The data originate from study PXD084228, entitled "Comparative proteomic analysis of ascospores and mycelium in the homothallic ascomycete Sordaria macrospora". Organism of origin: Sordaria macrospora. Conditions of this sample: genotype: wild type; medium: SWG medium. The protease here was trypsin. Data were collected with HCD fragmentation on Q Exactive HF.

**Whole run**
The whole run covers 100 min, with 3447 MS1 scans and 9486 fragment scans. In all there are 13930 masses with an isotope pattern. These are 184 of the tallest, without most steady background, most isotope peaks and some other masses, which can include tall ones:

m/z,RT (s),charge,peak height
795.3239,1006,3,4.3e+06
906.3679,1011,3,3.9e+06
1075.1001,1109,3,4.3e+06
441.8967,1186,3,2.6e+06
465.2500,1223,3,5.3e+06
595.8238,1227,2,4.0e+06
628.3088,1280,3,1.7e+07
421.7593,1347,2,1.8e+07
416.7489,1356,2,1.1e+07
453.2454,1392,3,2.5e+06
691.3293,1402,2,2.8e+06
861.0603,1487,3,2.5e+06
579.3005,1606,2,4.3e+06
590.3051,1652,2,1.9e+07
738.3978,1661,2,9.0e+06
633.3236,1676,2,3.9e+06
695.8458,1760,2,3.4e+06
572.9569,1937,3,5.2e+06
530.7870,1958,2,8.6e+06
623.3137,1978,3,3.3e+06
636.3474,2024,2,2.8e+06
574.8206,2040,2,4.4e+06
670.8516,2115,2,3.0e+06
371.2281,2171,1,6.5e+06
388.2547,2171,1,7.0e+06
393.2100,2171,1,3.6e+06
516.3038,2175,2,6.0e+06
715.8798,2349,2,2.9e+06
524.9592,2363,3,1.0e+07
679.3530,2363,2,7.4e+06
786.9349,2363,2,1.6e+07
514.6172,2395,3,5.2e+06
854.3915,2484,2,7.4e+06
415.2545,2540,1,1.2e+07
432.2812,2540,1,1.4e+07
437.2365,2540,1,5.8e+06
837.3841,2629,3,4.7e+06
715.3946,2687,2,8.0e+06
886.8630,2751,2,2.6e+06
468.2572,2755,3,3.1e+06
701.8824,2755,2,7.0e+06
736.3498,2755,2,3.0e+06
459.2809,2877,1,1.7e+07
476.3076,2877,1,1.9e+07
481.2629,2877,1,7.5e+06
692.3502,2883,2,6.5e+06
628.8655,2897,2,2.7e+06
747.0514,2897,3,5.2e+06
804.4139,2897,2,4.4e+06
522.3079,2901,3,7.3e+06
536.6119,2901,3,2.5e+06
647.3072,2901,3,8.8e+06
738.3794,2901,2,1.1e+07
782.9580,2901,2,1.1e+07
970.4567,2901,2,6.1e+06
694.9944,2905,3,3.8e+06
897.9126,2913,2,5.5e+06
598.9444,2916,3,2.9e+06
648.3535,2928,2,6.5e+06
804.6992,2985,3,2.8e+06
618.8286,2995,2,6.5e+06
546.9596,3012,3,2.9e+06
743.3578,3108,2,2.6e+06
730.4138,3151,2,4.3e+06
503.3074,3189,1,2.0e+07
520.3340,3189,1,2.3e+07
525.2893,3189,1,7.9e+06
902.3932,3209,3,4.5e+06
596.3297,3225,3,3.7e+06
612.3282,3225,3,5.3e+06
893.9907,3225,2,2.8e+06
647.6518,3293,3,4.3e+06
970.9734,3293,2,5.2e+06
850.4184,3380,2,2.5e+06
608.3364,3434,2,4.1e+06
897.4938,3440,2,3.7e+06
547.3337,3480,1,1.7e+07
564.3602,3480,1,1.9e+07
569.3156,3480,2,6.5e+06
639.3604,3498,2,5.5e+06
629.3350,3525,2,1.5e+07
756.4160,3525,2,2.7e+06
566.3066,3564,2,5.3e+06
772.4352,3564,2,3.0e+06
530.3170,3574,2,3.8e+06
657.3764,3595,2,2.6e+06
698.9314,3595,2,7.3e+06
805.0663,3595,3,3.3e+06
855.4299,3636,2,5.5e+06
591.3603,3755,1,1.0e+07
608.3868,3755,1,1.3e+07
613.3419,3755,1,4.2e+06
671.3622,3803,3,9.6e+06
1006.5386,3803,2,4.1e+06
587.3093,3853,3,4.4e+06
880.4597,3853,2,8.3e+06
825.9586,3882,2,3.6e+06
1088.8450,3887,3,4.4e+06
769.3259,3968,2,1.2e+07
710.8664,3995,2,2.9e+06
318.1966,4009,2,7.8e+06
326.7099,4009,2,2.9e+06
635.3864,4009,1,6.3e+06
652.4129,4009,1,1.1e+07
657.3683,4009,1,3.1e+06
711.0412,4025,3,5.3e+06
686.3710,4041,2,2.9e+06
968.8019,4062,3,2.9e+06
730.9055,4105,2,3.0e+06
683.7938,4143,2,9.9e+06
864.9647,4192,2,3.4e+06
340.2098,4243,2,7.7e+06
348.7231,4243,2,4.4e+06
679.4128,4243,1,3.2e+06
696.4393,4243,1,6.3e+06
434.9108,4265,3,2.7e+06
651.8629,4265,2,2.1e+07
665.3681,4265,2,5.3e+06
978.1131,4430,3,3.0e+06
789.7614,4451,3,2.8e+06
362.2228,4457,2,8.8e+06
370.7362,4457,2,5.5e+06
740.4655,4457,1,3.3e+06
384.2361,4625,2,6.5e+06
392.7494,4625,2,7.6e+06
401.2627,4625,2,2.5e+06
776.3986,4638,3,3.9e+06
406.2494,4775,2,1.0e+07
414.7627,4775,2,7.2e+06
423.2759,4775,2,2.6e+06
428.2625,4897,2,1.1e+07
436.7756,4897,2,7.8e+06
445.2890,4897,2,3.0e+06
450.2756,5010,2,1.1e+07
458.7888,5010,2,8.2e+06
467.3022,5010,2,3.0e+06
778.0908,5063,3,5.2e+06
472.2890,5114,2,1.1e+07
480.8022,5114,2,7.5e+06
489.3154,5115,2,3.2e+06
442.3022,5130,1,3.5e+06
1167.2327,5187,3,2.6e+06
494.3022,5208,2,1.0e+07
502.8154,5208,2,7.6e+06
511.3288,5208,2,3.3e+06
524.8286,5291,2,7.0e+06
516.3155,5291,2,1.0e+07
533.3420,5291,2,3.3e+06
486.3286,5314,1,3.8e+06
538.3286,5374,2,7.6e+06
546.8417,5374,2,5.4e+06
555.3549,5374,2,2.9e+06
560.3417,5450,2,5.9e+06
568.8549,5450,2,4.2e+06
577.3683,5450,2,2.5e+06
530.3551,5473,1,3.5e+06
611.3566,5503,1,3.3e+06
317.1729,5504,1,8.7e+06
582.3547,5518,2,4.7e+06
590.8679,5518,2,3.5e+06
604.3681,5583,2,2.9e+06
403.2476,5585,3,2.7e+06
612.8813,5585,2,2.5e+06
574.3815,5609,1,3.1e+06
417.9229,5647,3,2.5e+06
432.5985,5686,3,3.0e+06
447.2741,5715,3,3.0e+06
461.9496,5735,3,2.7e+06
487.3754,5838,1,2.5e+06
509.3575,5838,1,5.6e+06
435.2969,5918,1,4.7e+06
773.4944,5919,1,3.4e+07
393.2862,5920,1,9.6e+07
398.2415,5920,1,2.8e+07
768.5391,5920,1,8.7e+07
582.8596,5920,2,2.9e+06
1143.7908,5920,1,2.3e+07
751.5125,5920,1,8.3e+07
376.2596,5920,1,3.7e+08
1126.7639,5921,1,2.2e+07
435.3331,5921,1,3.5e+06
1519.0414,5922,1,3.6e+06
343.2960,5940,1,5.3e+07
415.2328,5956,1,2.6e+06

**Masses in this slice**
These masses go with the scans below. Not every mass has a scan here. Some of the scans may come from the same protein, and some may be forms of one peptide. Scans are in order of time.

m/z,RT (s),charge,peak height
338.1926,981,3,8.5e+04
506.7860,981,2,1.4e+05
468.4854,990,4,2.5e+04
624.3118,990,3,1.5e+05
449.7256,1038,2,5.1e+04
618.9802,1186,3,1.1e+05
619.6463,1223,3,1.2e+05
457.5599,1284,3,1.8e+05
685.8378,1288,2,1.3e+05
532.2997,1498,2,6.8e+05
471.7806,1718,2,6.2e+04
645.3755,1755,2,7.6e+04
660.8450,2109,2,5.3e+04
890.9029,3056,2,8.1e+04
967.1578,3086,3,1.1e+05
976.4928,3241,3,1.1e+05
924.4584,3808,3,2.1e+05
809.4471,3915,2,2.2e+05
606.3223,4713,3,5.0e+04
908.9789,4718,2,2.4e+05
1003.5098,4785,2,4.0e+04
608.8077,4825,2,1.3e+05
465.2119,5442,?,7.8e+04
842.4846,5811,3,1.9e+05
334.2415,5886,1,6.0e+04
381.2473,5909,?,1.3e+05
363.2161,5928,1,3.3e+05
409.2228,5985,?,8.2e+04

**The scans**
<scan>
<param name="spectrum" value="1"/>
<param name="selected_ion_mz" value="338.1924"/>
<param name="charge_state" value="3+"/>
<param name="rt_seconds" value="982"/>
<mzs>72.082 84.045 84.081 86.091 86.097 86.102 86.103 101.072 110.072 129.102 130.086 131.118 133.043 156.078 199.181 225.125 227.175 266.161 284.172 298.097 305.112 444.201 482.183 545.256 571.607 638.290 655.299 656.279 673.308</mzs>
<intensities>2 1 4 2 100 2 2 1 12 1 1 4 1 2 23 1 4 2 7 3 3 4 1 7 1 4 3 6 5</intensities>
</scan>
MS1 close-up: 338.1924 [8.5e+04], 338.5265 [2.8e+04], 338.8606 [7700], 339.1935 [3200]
Peak identities: 284.17 = y2 +HK; 444.20 = y3 +C(cam); 673.31 = y5 +QT; 227.18 = b2 +LL; 129.10 = y1-H2O; 130.09 = y1-NH3; 266.16 = y2-H2O; 655.30 = y5-H2O; 656.28 = y5-NH3; 199.18 = a2; 298.10 = C(cam)H internal; 84.05 = immonium Q-NH3; 84.08 = immonium K-NH3; 86.10 = immonium L/I; 101.07 = immonium Q; 110.07 = immonium H; 133.04 = immonium C(cam)
Interpretation: LLIQTC(cam)HK
Probability correct: 99%
Not ruled out: -

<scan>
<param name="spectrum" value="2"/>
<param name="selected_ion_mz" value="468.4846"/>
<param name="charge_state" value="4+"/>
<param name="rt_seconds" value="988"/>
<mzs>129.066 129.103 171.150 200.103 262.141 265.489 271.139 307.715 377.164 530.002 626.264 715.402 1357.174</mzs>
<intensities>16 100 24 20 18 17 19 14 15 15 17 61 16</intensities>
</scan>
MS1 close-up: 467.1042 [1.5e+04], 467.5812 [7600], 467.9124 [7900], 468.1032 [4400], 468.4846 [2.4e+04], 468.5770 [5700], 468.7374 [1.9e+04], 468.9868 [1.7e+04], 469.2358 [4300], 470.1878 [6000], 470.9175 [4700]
Peak identities: 262.14 = y2 +DK; 377.16 = y3 +D; 715.40 = y6 +PIK; 626.26 = b7; 129.10 = a2; 200.10 = AQ internal; 271.14 = AAQ internal
Interpretation: GVHAM(ox)GGM(ox)AAQIPIKDDK
Probability correct: 60%
Not ruled out: -

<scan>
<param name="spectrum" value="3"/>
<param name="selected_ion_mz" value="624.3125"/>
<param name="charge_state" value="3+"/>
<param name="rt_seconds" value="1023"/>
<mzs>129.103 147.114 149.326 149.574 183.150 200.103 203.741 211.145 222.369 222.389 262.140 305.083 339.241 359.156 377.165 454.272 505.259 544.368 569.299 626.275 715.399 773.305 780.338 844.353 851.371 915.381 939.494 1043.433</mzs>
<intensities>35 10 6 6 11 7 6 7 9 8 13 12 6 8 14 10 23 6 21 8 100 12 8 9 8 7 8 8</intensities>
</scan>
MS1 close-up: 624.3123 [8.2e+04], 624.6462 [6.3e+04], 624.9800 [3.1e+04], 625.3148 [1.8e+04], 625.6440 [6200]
Peak identities: 147.11 = y1 +K; 262.14 = y2 +D; 377.17 = y3 +D; 505.26 = y4 +K; 715.40 = y6 +PI; 626.28 = b7; 773.31 = b8 +M(ox); 844.35 = b9 +A; 915.38 = b10 +A; 1043.43 = b11 +Q; 359.16 = y3-H2O; 129.10 = a2; 183.15 = IP-CO internal; 200.10 = AQ internal; 211.15 = IP internal; 339.24 = PIK internal
Interpretation: GVHAM(ox)GGM(ox)AAQIPIKDDK
Probability correct: 99%
Not ruled out: -

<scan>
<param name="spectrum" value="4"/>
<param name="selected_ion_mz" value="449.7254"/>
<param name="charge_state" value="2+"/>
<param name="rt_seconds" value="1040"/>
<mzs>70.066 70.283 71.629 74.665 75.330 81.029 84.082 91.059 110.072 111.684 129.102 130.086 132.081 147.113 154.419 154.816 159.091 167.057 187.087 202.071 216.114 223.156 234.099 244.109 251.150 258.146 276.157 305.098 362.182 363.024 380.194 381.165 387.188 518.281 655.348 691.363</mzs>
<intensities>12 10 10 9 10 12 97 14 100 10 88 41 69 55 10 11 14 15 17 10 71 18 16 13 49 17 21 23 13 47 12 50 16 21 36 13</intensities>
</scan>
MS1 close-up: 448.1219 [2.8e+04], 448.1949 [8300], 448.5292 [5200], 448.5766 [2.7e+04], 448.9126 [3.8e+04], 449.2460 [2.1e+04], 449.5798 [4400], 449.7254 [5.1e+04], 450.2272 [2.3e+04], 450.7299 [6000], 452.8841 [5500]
Peak identities: 147.11 = y1 +K; 276.16 = y2 +E; 518.28 = y4 +LE; 655.35 = y5 +H; 244.11 = b2 +GW; 381.17 = b3 +H; 129.10 = y1-H2O; 130.09 = y1-NH3; 258.15 = y2-H2O; 387.19 = y3-H2O; 216.11 = a2; 223.16 = HL-CO internal; 251.15 = HL internal; 362.18 = HLE-H2O internal; 380.19 = HLE internal; 84.08 = immonium K-NH3; 110.07 = immonium H; 159.09 = immonium W
Interpretation: GWHLEEK
Probability correct: 95%
Not ruled out: -

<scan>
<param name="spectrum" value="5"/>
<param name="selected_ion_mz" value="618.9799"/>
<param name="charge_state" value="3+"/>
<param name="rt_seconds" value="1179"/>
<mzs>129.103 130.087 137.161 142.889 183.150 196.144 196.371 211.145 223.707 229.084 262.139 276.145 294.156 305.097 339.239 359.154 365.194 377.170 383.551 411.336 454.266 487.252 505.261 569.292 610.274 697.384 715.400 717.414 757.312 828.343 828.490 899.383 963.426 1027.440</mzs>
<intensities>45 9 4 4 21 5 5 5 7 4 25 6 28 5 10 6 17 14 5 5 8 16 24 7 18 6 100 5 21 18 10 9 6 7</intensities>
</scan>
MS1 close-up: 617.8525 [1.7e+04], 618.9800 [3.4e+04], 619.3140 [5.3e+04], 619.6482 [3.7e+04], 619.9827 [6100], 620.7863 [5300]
Against scan 3, the neutral mass is about 16.00 Da lighter. The peaks in common include scan 3's y2, y3, y4 and y6. Moved by the same mass: scan 3's b7 to 610.27, b8 to 757.31, b9 to 828.34, b10 to 899.38, b11 to 1027.44.
Peak identities: 262.14 = y2 +DK; 377.17 = y3 +D; 505.26 = y4 +K; 715.40 = y6 +PI; 828.49 = y7 +I; 294.16 = b3 +GVH; 365.19 = b4 +A; 610.27 = b7 +MGG; 757.31 = b8 +M(ox); 828.34 = b9 +A; 899.38 = b10 +A; 1027.44 = b11 +Q; 130.09 = y1-NH3; 359.15 = y3-H2O; 487.25 = y4-H2O; 697.38 = y6-H2O; 276.15 = b3-H2O; 129.10 = a2; 183.15 = IP-CO internal; 211.15 = IP internal; 339.24 = PIK internal; 454.27 = PIKD internal; 569.29 = PIKDD internal
Interpretation: GVHAMGGM(ox)AAQIPIKDDK
Probability correct: 65%
Not ruled out: GVHAM(ox)GGMAAQIPIKDDK (35%)

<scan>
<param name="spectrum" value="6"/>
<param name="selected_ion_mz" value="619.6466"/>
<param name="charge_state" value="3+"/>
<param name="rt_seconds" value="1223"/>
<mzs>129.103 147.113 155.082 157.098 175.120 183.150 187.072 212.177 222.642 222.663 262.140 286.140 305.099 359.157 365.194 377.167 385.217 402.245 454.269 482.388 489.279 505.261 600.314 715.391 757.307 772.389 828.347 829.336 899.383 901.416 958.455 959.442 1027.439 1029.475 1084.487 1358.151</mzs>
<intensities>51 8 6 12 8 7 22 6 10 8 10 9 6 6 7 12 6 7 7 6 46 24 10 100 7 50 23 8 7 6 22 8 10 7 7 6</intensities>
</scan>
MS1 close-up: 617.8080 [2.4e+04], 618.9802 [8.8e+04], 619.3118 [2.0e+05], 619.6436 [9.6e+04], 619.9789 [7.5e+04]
Peak identities: 147.11 = y1 +K; 262.14 = y2 +D; 377.17 = y3 +D; 505.26 = y4 +K; 715.39 = y6 +PI; 157.10 = b2 +GV; 365.19 = b4 +HA; 757.31 = b8; 828.35 = b9 +A; 899.38 = b10 +A; 1027.44 = b11 +Q; 359.16 = y3-H2O; 772.39 = y15-H2O++; 129.10 = a2; 454.27 = PIKD internal
Interpretation: GVHAM(ox)GGMAAQIPIKDDK selected as M+2
Probability correct: 65%
Not ruled out: GVHAMGGM(ox)AAQIPIKDDK selected as M+2 (30%)

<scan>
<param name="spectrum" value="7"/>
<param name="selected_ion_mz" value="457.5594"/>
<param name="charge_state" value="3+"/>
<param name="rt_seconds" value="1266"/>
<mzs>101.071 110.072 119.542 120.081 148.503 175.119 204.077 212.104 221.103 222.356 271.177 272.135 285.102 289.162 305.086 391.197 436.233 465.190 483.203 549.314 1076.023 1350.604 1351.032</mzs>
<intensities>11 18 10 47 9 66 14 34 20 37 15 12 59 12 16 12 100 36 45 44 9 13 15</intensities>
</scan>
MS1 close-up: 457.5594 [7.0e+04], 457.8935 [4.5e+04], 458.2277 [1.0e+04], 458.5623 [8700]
Peak identities: 175.12 = y1 +R; 289.16 = y2 +N; 436.23 = y3 +F; 549.31 = y4 +L; 285.10 = b2 +HM(ox); 483.20 = b4 +PT; 272.14 = y2-NH3; 221.10 = b2-CH4SO; 465.19 = b4-H2O; 212.10 = PN internal; 101.07 = immonium Q; 110.07 = immonium H; 120.08 = immonium F
Interpretation: HM(ox)PTPNQLFNR
Probability correct: 99%
Not ruled out: -

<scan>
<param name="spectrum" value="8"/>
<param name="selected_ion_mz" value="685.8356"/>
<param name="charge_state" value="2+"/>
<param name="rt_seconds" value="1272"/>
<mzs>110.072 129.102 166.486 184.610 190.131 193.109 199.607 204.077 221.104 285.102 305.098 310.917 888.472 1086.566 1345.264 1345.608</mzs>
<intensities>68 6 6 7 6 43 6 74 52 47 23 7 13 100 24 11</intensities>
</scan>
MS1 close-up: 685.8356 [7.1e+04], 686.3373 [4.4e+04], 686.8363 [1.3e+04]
Peak identities: 888.47 = y7; 1086.57 = y9 +PT; 285.10 = b2 +HM(ox); 221.10 = b2-CH4SO; 110.07 = immonium H
Interpretation: HM(ox)PTPNQLFNR
Probability correct: 60%
Not ruled out: -

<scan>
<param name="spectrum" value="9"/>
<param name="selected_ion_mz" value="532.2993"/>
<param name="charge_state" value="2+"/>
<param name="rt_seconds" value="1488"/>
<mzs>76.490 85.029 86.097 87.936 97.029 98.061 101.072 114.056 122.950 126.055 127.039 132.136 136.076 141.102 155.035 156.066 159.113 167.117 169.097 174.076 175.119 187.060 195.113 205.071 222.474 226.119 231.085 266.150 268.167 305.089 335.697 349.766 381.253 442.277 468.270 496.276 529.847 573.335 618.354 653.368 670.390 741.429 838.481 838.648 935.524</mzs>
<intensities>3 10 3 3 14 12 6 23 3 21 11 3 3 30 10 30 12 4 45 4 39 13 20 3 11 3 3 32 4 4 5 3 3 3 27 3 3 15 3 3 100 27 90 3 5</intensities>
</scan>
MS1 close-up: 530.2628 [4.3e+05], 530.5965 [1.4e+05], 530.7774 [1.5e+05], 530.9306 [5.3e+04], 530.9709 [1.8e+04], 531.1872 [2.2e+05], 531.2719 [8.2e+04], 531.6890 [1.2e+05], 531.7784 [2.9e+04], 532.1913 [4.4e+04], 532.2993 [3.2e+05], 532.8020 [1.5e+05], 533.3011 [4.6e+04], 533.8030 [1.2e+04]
Peak identities: 175.12 = y1 +R; 573.34 = y5; 670.39 = y6 +P; 335.70 = y6++; 741.43 = y7 +A; 838.48 = y8 +P; 935.52 = y9 +P; 468.27 = y9++; 226.12 = b3 +GAP; 653.37 = y6-NH3; 101.07 = a2; 141.10 = AP-CO internal; 167.12 = PP-CO internal; 169.10 = AP internal; 195.11 = PP internal; 266.15 = APP internal; 268.17 = PGL internal; 381.25 = PGLI internal; 496.28 = PGLID internal; 86.10 = immonium L/I
Interpretation: GAPPAPGLIDR
Probability correct: 99%
Not ruled out: -

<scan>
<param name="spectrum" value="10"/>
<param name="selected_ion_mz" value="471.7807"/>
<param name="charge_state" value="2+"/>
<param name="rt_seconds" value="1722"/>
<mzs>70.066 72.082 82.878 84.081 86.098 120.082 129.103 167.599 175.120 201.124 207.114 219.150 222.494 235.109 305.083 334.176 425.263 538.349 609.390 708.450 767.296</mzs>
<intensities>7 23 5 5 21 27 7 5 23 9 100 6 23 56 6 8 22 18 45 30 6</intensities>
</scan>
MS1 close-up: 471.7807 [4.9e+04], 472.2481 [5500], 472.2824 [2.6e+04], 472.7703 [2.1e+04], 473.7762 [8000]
Peak identities: 175.12 = y1 +R; 425.26 = y3 +LH; 538.35 = y4 +L; 609.39 = y5 +A; 708.45 = y6 +V; 235.11 = b2 +SF; 334.18 = b3 +V; 207.11 = a2; 72.08 = immonium V; 86.10 = immonium L/I; 120.08 = immonium F
Interpretation: SFVALLHR
Probability correct: 99%
Not ruled out: -

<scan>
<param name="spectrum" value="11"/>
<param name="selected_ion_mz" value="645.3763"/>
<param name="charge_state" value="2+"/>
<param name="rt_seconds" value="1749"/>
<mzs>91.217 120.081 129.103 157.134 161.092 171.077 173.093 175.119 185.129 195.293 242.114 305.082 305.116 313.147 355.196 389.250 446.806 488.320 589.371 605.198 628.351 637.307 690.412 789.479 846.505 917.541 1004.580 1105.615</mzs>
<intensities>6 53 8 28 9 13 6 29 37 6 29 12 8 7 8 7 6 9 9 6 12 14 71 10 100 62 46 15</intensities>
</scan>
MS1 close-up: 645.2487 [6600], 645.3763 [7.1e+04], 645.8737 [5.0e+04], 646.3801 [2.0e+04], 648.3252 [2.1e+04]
Peak identities: 175.12 = y1 +R; 389.25 = y3 +IT; 488.32 = y4 +V; 589.37 = y5 +T; 690.41 = y6 +T; 789.48 = y7 +V; 846.51 = y8 +G; 917.54 = y9 +A; 1004.58 = y10 +S; 1105.62 = y11 +T; 185.13 = b2 +LA; 355.20 = b4-H2O; 157.13 = a2; 173.09 = AT internal
Interpretation: LATSAGVTTVITR
Probability correct: 99%
Not ruled out: -

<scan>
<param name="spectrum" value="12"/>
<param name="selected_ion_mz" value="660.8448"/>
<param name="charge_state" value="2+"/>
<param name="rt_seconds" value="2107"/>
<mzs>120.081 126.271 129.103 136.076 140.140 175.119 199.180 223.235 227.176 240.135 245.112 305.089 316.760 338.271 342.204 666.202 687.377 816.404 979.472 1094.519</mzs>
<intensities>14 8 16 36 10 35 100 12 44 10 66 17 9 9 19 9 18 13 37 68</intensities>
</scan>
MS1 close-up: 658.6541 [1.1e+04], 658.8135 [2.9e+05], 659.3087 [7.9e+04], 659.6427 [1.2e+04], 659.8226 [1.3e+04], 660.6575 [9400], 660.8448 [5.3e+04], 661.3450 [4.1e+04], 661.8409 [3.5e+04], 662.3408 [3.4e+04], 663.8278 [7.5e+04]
Peak identities: 175.12 = y1 +R; 687.38 = y6; 979.47 = y8 +YE; 1094.52 = y9 +D; 227.18 = b2 +IL; 342.20 = b3 +D; 199.18 = a2; 136.08 = immonium Y
Interpretation: ILDYENGEIVR
Probability correct: 90%
Not ruled out: -

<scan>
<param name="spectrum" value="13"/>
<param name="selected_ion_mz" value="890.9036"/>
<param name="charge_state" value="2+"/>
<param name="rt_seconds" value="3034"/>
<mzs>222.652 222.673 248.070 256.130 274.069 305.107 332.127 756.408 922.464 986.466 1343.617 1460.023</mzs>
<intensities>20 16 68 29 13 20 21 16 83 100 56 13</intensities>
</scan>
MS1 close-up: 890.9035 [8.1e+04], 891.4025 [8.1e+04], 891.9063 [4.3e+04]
Peak identities: 986.47 = y8; 248.07 = b2 +SC(cam); 922.46 = y8-CH4SO
Interpretation: SC(cam)VTM(ox)TVPFM(ox)DAYVK
Probability correct: 60%
Not ruled out: -

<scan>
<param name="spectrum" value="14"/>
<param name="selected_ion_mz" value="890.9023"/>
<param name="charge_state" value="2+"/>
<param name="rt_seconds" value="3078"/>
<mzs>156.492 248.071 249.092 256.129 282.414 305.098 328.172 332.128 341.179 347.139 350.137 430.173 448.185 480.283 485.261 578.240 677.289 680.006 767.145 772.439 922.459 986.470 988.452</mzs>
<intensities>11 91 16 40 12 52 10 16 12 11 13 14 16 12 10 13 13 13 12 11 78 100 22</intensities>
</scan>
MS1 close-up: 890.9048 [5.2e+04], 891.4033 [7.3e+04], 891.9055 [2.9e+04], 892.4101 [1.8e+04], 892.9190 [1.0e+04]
Peak identities: 480.28 = y4; 986.47 = y8; 248.07 = b2 +SC(cam); 347.14 = b3 +V; 448.19 = b4 +T; 430.17 = b4-H2O; 249.09 = TM(ox) internal; 332.13 = TM(ox)T-H2O internal; 350.14 = TM(ox)T internal
Interpretation: SC(cam)VTM(ox)TVPFM(ox)DAYVK
Probability correct: 90%
Not ruled out: -

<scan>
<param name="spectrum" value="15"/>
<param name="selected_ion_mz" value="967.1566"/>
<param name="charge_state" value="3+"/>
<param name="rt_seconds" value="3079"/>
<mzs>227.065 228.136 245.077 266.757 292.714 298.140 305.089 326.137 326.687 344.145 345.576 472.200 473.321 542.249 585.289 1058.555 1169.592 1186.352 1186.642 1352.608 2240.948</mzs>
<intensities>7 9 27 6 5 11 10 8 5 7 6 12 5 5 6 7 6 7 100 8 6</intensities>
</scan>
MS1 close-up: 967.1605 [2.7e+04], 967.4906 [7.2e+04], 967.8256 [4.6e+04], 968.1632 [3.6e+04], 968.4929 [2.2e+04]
Peak identities: 473.32 = y4; 1186.64 = y11; 245.08 = b2 +ED; 344.15 = b3 +V; 472.20 = b4 +Q; 585.29 = b5 +I; 227.07 = b2-H2O; 326.14 = b3-H2O; 228.14 = VQ internal
Interpretation: EDVQIGQQDLLNM(ox)NVPGSITEEGIRK
Probability correct: 60%
Not ruled out: -

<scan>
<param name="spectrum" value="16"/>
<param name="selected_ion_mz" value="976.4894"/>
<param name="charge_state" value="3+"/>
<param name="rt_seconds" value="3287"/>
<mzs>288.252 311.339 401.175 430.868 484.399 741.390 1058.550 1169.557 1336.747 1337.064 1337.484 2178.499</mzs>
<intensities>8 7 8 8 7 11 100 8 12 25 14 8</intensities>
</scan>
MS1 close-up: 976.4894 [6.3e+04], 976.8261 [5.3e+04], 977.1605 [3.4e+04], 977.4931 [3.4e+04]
Peak identities: 1058.55 = y10; 401.18 = b3 +RED; 741.39 = b6 +VQI; 1169.56 = b10
Interpretation: REDVQIGQQDLLNM(ox)NVPGSITEEGIR
Probability correct: 60%
Not ruled out: -

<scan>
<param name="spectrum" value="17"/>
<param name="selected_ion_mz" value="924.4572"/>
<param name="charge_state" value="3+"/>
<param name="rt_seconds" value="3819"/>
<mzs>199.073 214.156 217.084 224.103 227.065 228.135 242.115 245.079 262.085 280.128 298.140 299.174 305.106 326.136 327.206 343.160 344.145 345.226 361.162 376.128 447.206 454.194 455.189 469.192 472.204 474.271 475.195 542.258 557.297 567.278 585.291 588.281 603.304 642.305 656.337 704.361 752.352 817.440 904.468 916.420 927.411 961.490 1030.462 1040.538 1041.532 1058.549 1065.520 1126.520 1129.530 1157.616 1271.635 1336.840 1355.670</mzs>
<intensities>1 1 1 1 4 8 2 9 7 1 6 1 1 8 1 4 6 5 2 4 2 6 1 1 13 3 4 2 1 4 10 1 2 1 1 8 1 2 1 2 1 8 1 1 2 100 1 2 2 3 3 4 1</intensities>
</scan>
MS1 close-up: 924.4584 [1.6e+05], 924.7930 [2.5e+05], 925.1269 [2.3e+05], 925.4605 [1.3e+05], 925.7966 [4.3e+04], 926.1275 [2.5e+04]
Peak identities: 345.23 = y3 +GIR; 474.27 = y4 +E; 603.30 = y5 +E; 704.36 = y6 +T; 817.44 = y7 +I; 904.47 = y8 +S; 961.49 = y9 +G; 1058.55 = y10 +P; 1157.62 = y11 +V; 1271.64 = y12 +N; 1065.52 = y19++; 245.08 = b2 +ED; 344.15 = b3 +V; 472.20 = b4 +Q; 585.29 = b5 +I; 642.31 = b6 +G; 1126.52 = b10; 1040.54 = y10-H2O; 1041.53 = y10-NH3; 227.07 = b2-H2O; 326.14 = b3-H2O; 454.19 = b4-H2O; 567.28 = b5-H2O; 752.35 = b7-H2O; 217.08 = a2; 224.10 = PGS-H2O internal; 228.14 = VQ internal; 242.12 = PGS internal; 262.09 = NM(ox) internal; 343.16 = DVQ internal; 376.13 = NM(ox)N internal; 475.20 = NM(ox)NV internal
Interpretation: EDVQIGQQDLLNM(ox)NVPGSITEEGIR
Probability correct: 99%
Not ruled out: -

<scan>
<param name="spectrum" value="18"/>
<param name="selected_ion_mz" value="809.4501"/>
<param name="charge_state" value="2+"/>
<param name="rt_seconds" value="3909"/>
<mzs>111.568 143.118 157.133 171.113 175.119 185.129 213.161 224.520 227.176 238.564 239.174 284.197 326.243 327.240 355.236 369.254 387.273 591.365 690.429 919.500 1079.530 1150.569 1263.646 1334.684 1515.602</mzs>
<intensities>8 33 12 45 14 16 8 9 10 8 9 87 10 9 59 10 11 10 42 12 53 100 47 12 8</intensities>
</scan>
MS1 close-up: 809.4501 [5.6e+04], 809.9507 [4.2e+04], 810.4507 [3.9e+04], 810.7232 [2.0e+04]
Peak identities: 175.12 = y1 +R; 387.27 = y3 +LV; 591.37 = y5 +GF; 690.43 = y6 +V; 919.50 = y8 +ND; 1079.53 = y9 +C(cam); 1150.57 = y10 +A; 1263.65 = y11 +I; 1334.68 = y12 +A; 171.11 = b2 +AV; 284.20 = b3 +L; 355.24 = b4 +A; 143.12 = a2; 327.24 = a4; 157.13 = LA-CO internal; 185.13 = LA internal; 213.16 = VL internal
Interpretation: AVLAIAC(cam)NDVGFLVR
Probability correct: 90%
Not ruled out: -

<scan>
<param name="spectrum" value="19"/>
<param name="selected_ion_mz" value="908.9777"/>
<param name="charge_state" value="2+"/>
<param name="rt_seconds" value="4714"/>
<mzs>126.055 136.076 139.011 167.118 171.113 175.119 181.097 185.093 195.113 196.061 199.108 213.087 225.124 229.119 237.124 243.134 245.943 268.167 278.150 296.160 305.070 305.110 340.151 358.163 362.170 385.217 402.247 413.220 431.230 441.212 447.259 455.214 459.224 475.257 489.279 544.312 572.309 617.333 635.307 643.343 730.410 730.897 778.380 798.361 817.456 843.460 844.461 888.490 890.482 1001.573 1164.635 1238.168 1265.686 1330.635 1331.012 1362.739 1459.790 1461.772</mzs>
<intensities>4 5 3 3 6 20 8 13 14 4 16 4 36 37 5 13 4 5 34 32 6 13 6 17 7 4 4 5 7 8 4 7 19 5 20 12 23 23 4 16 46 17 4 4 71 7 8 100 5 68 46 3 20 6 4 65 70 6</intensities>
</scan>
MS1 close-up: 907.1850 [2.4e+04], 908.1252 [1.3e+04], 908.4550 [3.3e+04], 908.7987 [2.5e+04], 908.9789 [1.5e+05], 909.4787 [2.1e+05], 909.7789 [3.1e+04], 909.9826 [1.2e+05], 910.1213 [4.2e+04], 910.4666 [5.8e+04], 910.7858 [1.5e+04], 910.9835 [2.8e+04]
Peak identities: 175.12 = y1 +R; 402.25 = y3 +NI; 489.28 = y4 +S; 617.33 = y5 +Q; 817.46 = y7 +SL; 888.49 = y8 +A; 1001.57 = y9 +L; 1164.64 = y10 +Y; 1265.69 = y11 +T; 1362.74 = y12 +P; 1459.79 = y13 +P; 844.46 = y15++ +LD; 243.13 = b2 +(ac)-SL; 358.16 = b3 +D; 455.21 = b4 +P; 385.22 = y3-NH3; 225.12 = b2-H2O; 340.15 = b3-H2O; 635.31 = b6-H2O; 798.36 = b7-H2O; 167.12 = PP-CO internal; 171.11 = PT-CO internal; 181.10 = PT-H2O internal; 185.09 = DP-CO internal; 195.11 = PP internal; 199.11 = PT internal; 213.09 = DP internal; 229.12 = LD internal; 278.15 = PPT-H2O internal; 296.16 = PPT internal; 362.17 = PTY internal; 459.22 = PPTY internal; 475.26 = PTYL internal; 572.31 = PPTYL internal; 643.34 = PPTYLA internal; 136.08 = immonium Y
Interpretation: (ac)-SLDPPTYLASLQSNIR
Probability correct: 99%
Not ruled out: -

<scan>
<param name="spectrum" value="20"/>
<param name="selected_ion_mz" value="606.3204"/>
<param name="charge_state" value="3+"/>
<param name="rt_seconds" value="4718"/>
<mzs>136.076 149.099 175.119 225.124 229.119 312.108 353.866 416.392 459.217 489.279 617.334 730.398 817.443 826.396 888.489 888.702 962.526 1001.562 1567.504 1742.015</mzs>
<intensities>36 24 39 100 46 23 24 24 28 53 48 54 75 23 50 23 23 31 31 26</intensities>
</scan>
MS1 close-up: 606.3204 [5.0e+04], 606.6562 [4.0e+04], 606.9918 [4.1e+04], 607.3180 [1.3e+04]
Same neutral mass as scan 19, in a different charge state and at about the same time. Shared peaks include scan 19's y1, y4, y5, y7, y8 and y9.
Peak identities: 175.12 = y1 +R; 489.28 = y4 +SNI; 617.33 = y5 +Q; 817.44 = y7 +SL; 888.49 = y8 +A; 1001.56 = y9 +L; 730.40 = y13++; 225.12 = b2-H2O; 229.12 = LD internal; 136.08 = immonium Y
Interpretation: (ac)-SLDPPTYLASLQSNIR
Probability correct: 90%
Not ruled out: -

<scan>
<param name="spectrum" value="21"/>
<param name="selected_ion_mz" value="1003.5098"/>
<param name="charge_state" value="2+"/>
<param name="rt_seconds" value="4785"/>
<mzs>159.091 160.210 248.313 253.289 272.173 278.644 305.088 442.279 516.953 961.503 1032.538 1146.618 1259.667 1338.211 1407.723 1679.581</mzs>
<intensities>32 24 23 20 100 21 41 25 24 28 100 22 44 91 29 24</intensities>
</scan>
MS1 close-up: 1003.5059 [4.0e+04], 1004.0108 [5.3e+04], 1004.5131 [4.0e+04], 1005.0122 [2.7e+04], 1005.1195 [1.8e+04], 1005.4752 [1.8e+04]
Peak identities: 272.17 = y2 +PR; 442.28 = y4 +GI; 961.50 = y8; 1032.54 = y9 +A; 1259.67 = y11 +NL; 159.09 = immonium W
Interpretation: LWNDAFNLAQDYIGIPR
Probability correct: 90%
Not ruled out: -

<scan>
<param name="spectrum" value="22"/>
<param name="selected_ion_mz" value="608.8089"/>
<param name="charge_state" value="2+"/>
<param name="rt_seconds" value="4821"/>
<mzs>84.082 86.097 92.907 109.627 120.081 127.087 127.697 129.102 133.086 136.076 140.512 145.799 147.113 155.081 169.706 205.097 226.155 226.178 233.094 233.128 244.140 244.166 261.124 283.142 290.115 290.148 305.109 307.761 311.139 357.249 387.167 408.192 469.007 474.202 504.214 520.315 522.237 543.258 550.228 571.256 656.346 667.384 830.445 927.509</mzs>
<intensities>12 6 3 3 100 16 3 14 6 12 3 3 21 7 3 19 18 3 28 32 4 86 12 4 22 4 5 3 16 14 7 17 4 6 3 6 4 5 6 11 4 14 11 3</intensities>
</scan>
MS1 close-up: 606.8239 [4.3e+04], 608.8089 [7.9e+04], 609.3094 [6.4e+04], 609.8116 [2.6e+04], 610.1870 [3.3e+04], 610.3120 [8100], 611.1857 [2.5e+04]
Peak identities: 147.11 = y1 +K; 244.17 = y2 +P; 357.25 = y3 +L; 520.32 = y4 +Y; 667.38 = y5 +F; 830.45 = y6 +Y; 233.09 = b2 +(fo)-GF; 290.12 = b3 +G; 387.17 = b4 +P; 550.23 = b5 +Y; 129.10 = y1-H2O; 226.16 = y2-H2O; 205.10 = a2; 522.24 = a5; 127.09 = GP-CO internal; 155.08 = GP internal; 233.13 = PY-CO internal; 261.12 = PY internal; 311.14 = YF internal; 408.19 = PYF internal; 474.20 = YFY internal; 571.26 = PYFY internal; 84.08 = immonium K-NH3; 86.10 = immonium L/I; 120.08 = immonium F; 136.08 = immonium Y
Interpretation: (fo)-GFGPYFYLPK
Probability correct: 90%
Not ruled out: -

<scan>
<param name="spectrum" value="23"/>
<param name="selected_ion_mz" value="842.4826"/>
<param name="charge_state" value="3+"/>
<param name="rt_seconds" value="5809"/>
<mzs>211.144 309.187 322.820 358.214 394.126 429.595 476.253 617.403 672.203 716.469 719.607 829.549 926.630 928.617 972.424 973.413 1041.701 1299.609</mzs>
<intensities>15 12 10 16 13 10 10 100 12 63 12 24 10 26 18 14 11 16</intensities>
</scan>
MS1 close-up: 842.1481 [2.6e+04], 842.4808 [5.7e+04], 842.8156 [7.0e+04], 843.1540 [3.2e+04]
Peak identities: 617.40 = y5; 716.47 = y6 +V; 829.55 = y7 +L; 928.62 = y8 +V; 1041.70 = y9 +L; 972.42 = b9; 1299.61 = b12 +LVD; 211.14 = PL internal; 358.21 = PLF internal
Interpretation: IANDEATQELVDLALVLVPLFLK selected as M+1
Probability correct: 90%
Not ruled out: -

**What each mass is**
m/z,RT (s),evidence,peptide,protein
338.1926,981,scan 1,LLIQTC(cam)HK,Malate synthase (A0A8S8ZTF3)
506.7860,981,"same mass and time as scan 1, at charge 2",LLIQTC(cam)HK,Malate synthase (A0A8S8ZTF3)
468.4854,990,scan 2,GVHAM(ox)GGM(ox)AAQIPIKDDK (uncertain),"Malate synthase (A0A8S8ZTF3), if the peptide is right"
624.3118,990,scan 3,GVHAM(ox)GGM(ox)AAQIPIKDDK,Malate synthase (A0A8S8ZTF3)
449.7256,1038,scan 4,GWHLEEK,Malate synthase (A0A8S8ZTF3)
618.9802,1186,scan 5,GVHAMGGM(ox)AAQIPIKDDK (site uncertain),Malate synthase (A0A8S8ZTF3)
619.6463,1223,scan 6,GVHAM(ox)GGMAAQIPIKDDK selected as M+2 (site uncertain),Malate synthase (A0A8S8ZTF3)
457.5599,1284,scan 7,HM(ox)PTPNQLFNR,Malate synthase (A0A8S8ZTF3)
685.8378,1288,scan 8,HM(ox)PTPNQLFNR (uncertain),"Malate synthase (A0A8S8ZTF3), if the peptide is right"
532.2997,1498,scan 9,GAPPAPGLIDR,Malate synthase (A0A8S8ZTF3)
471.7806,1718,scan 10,SFVALLHR,Malate synthase (A0A8S8ZTF3)
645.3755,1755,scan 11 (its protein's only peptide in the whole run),LATSAGVTTVITR,PUA domain-containing protein (A0A8S8ZPH1) (rests on one peptide)
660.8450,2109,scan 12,ILDYENGEIVR,V-type proton ATPase subunit H (A0A8S9A232)
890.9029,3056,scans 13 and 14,SC(cam)VTM(ox)TVPFM(ox)DAYVK,Malate synthase (A0A8S8ZTF3)
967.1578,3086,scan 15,EDVQIGQQDLLNM(ox)NVPGSITEEGIRK (uncertain),"Malate synthase (A0A8S8ZTF3), if the peptide is right"
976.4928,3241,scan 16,REDVQIGQQDLLNM(ox)NVPGSITEEGIR (uncertain),"Malate synthase (A0A8S8ZTF3), if the peptide is right"
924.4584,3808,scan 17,EDVQIGQQDLLNM(ox)NVPGSITEEGIR,Malate synthase (A0A8S8ZTF3)
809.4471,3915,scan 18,AVLAIAC(cam)NDVGFLVR,V-type proton ATPase subunit H (A0A8S9A232)
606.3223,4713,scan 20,(ac)-SLDPPTYLASLQSNIR,V-type proton ATPase subunit H (A0A8S9A232)
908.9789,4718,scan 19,(ac)-SLDPPTYLASLQSNIR,V-type proton ATPase subunit H (A0A8S9A232)
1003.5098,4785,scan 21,LWNDAFNLAQDYIGIPR,Malate synthase (A0A8S8ZTF3)
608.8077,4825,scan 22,(fo)-GFGPYFYLPK,Malate synthase (A0A8S8ZTF3)
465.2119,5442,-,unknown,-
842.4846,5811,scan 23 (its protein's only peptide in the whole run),IANDEATQELVDLALVLVPLFLK selected as M+1,26S proteasome regulatory subunit RPN1 (A0A8S9A7L0) (rests on one peptide)
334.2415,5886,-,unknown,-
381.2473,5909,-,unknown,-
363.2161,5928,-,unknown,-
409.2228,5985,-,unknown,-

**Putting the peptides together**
- Scans 1, 3, 4, 5, 6, 7, 9, 10, 14, 17, 21 and 22: 10 peptides of Malate synthase (SMACR_05223, A0A8S8ZTF3). These scans cover residues 31-38, 81-91, 171-177, 208-217, 226-242, 301-323, 325-342, 385-395 and 397-421 of its 542 residues. Scans 2, 8, 13, 15 and 16 may belong here too.
- Scans 12, 18, 19 and 20: 3 peptides of V-type proton ATPase subunit H (SMACR_04272, A0A8S9A232). These scans cover residues 2-17, 394-404 and 419-433 of its 481 residues.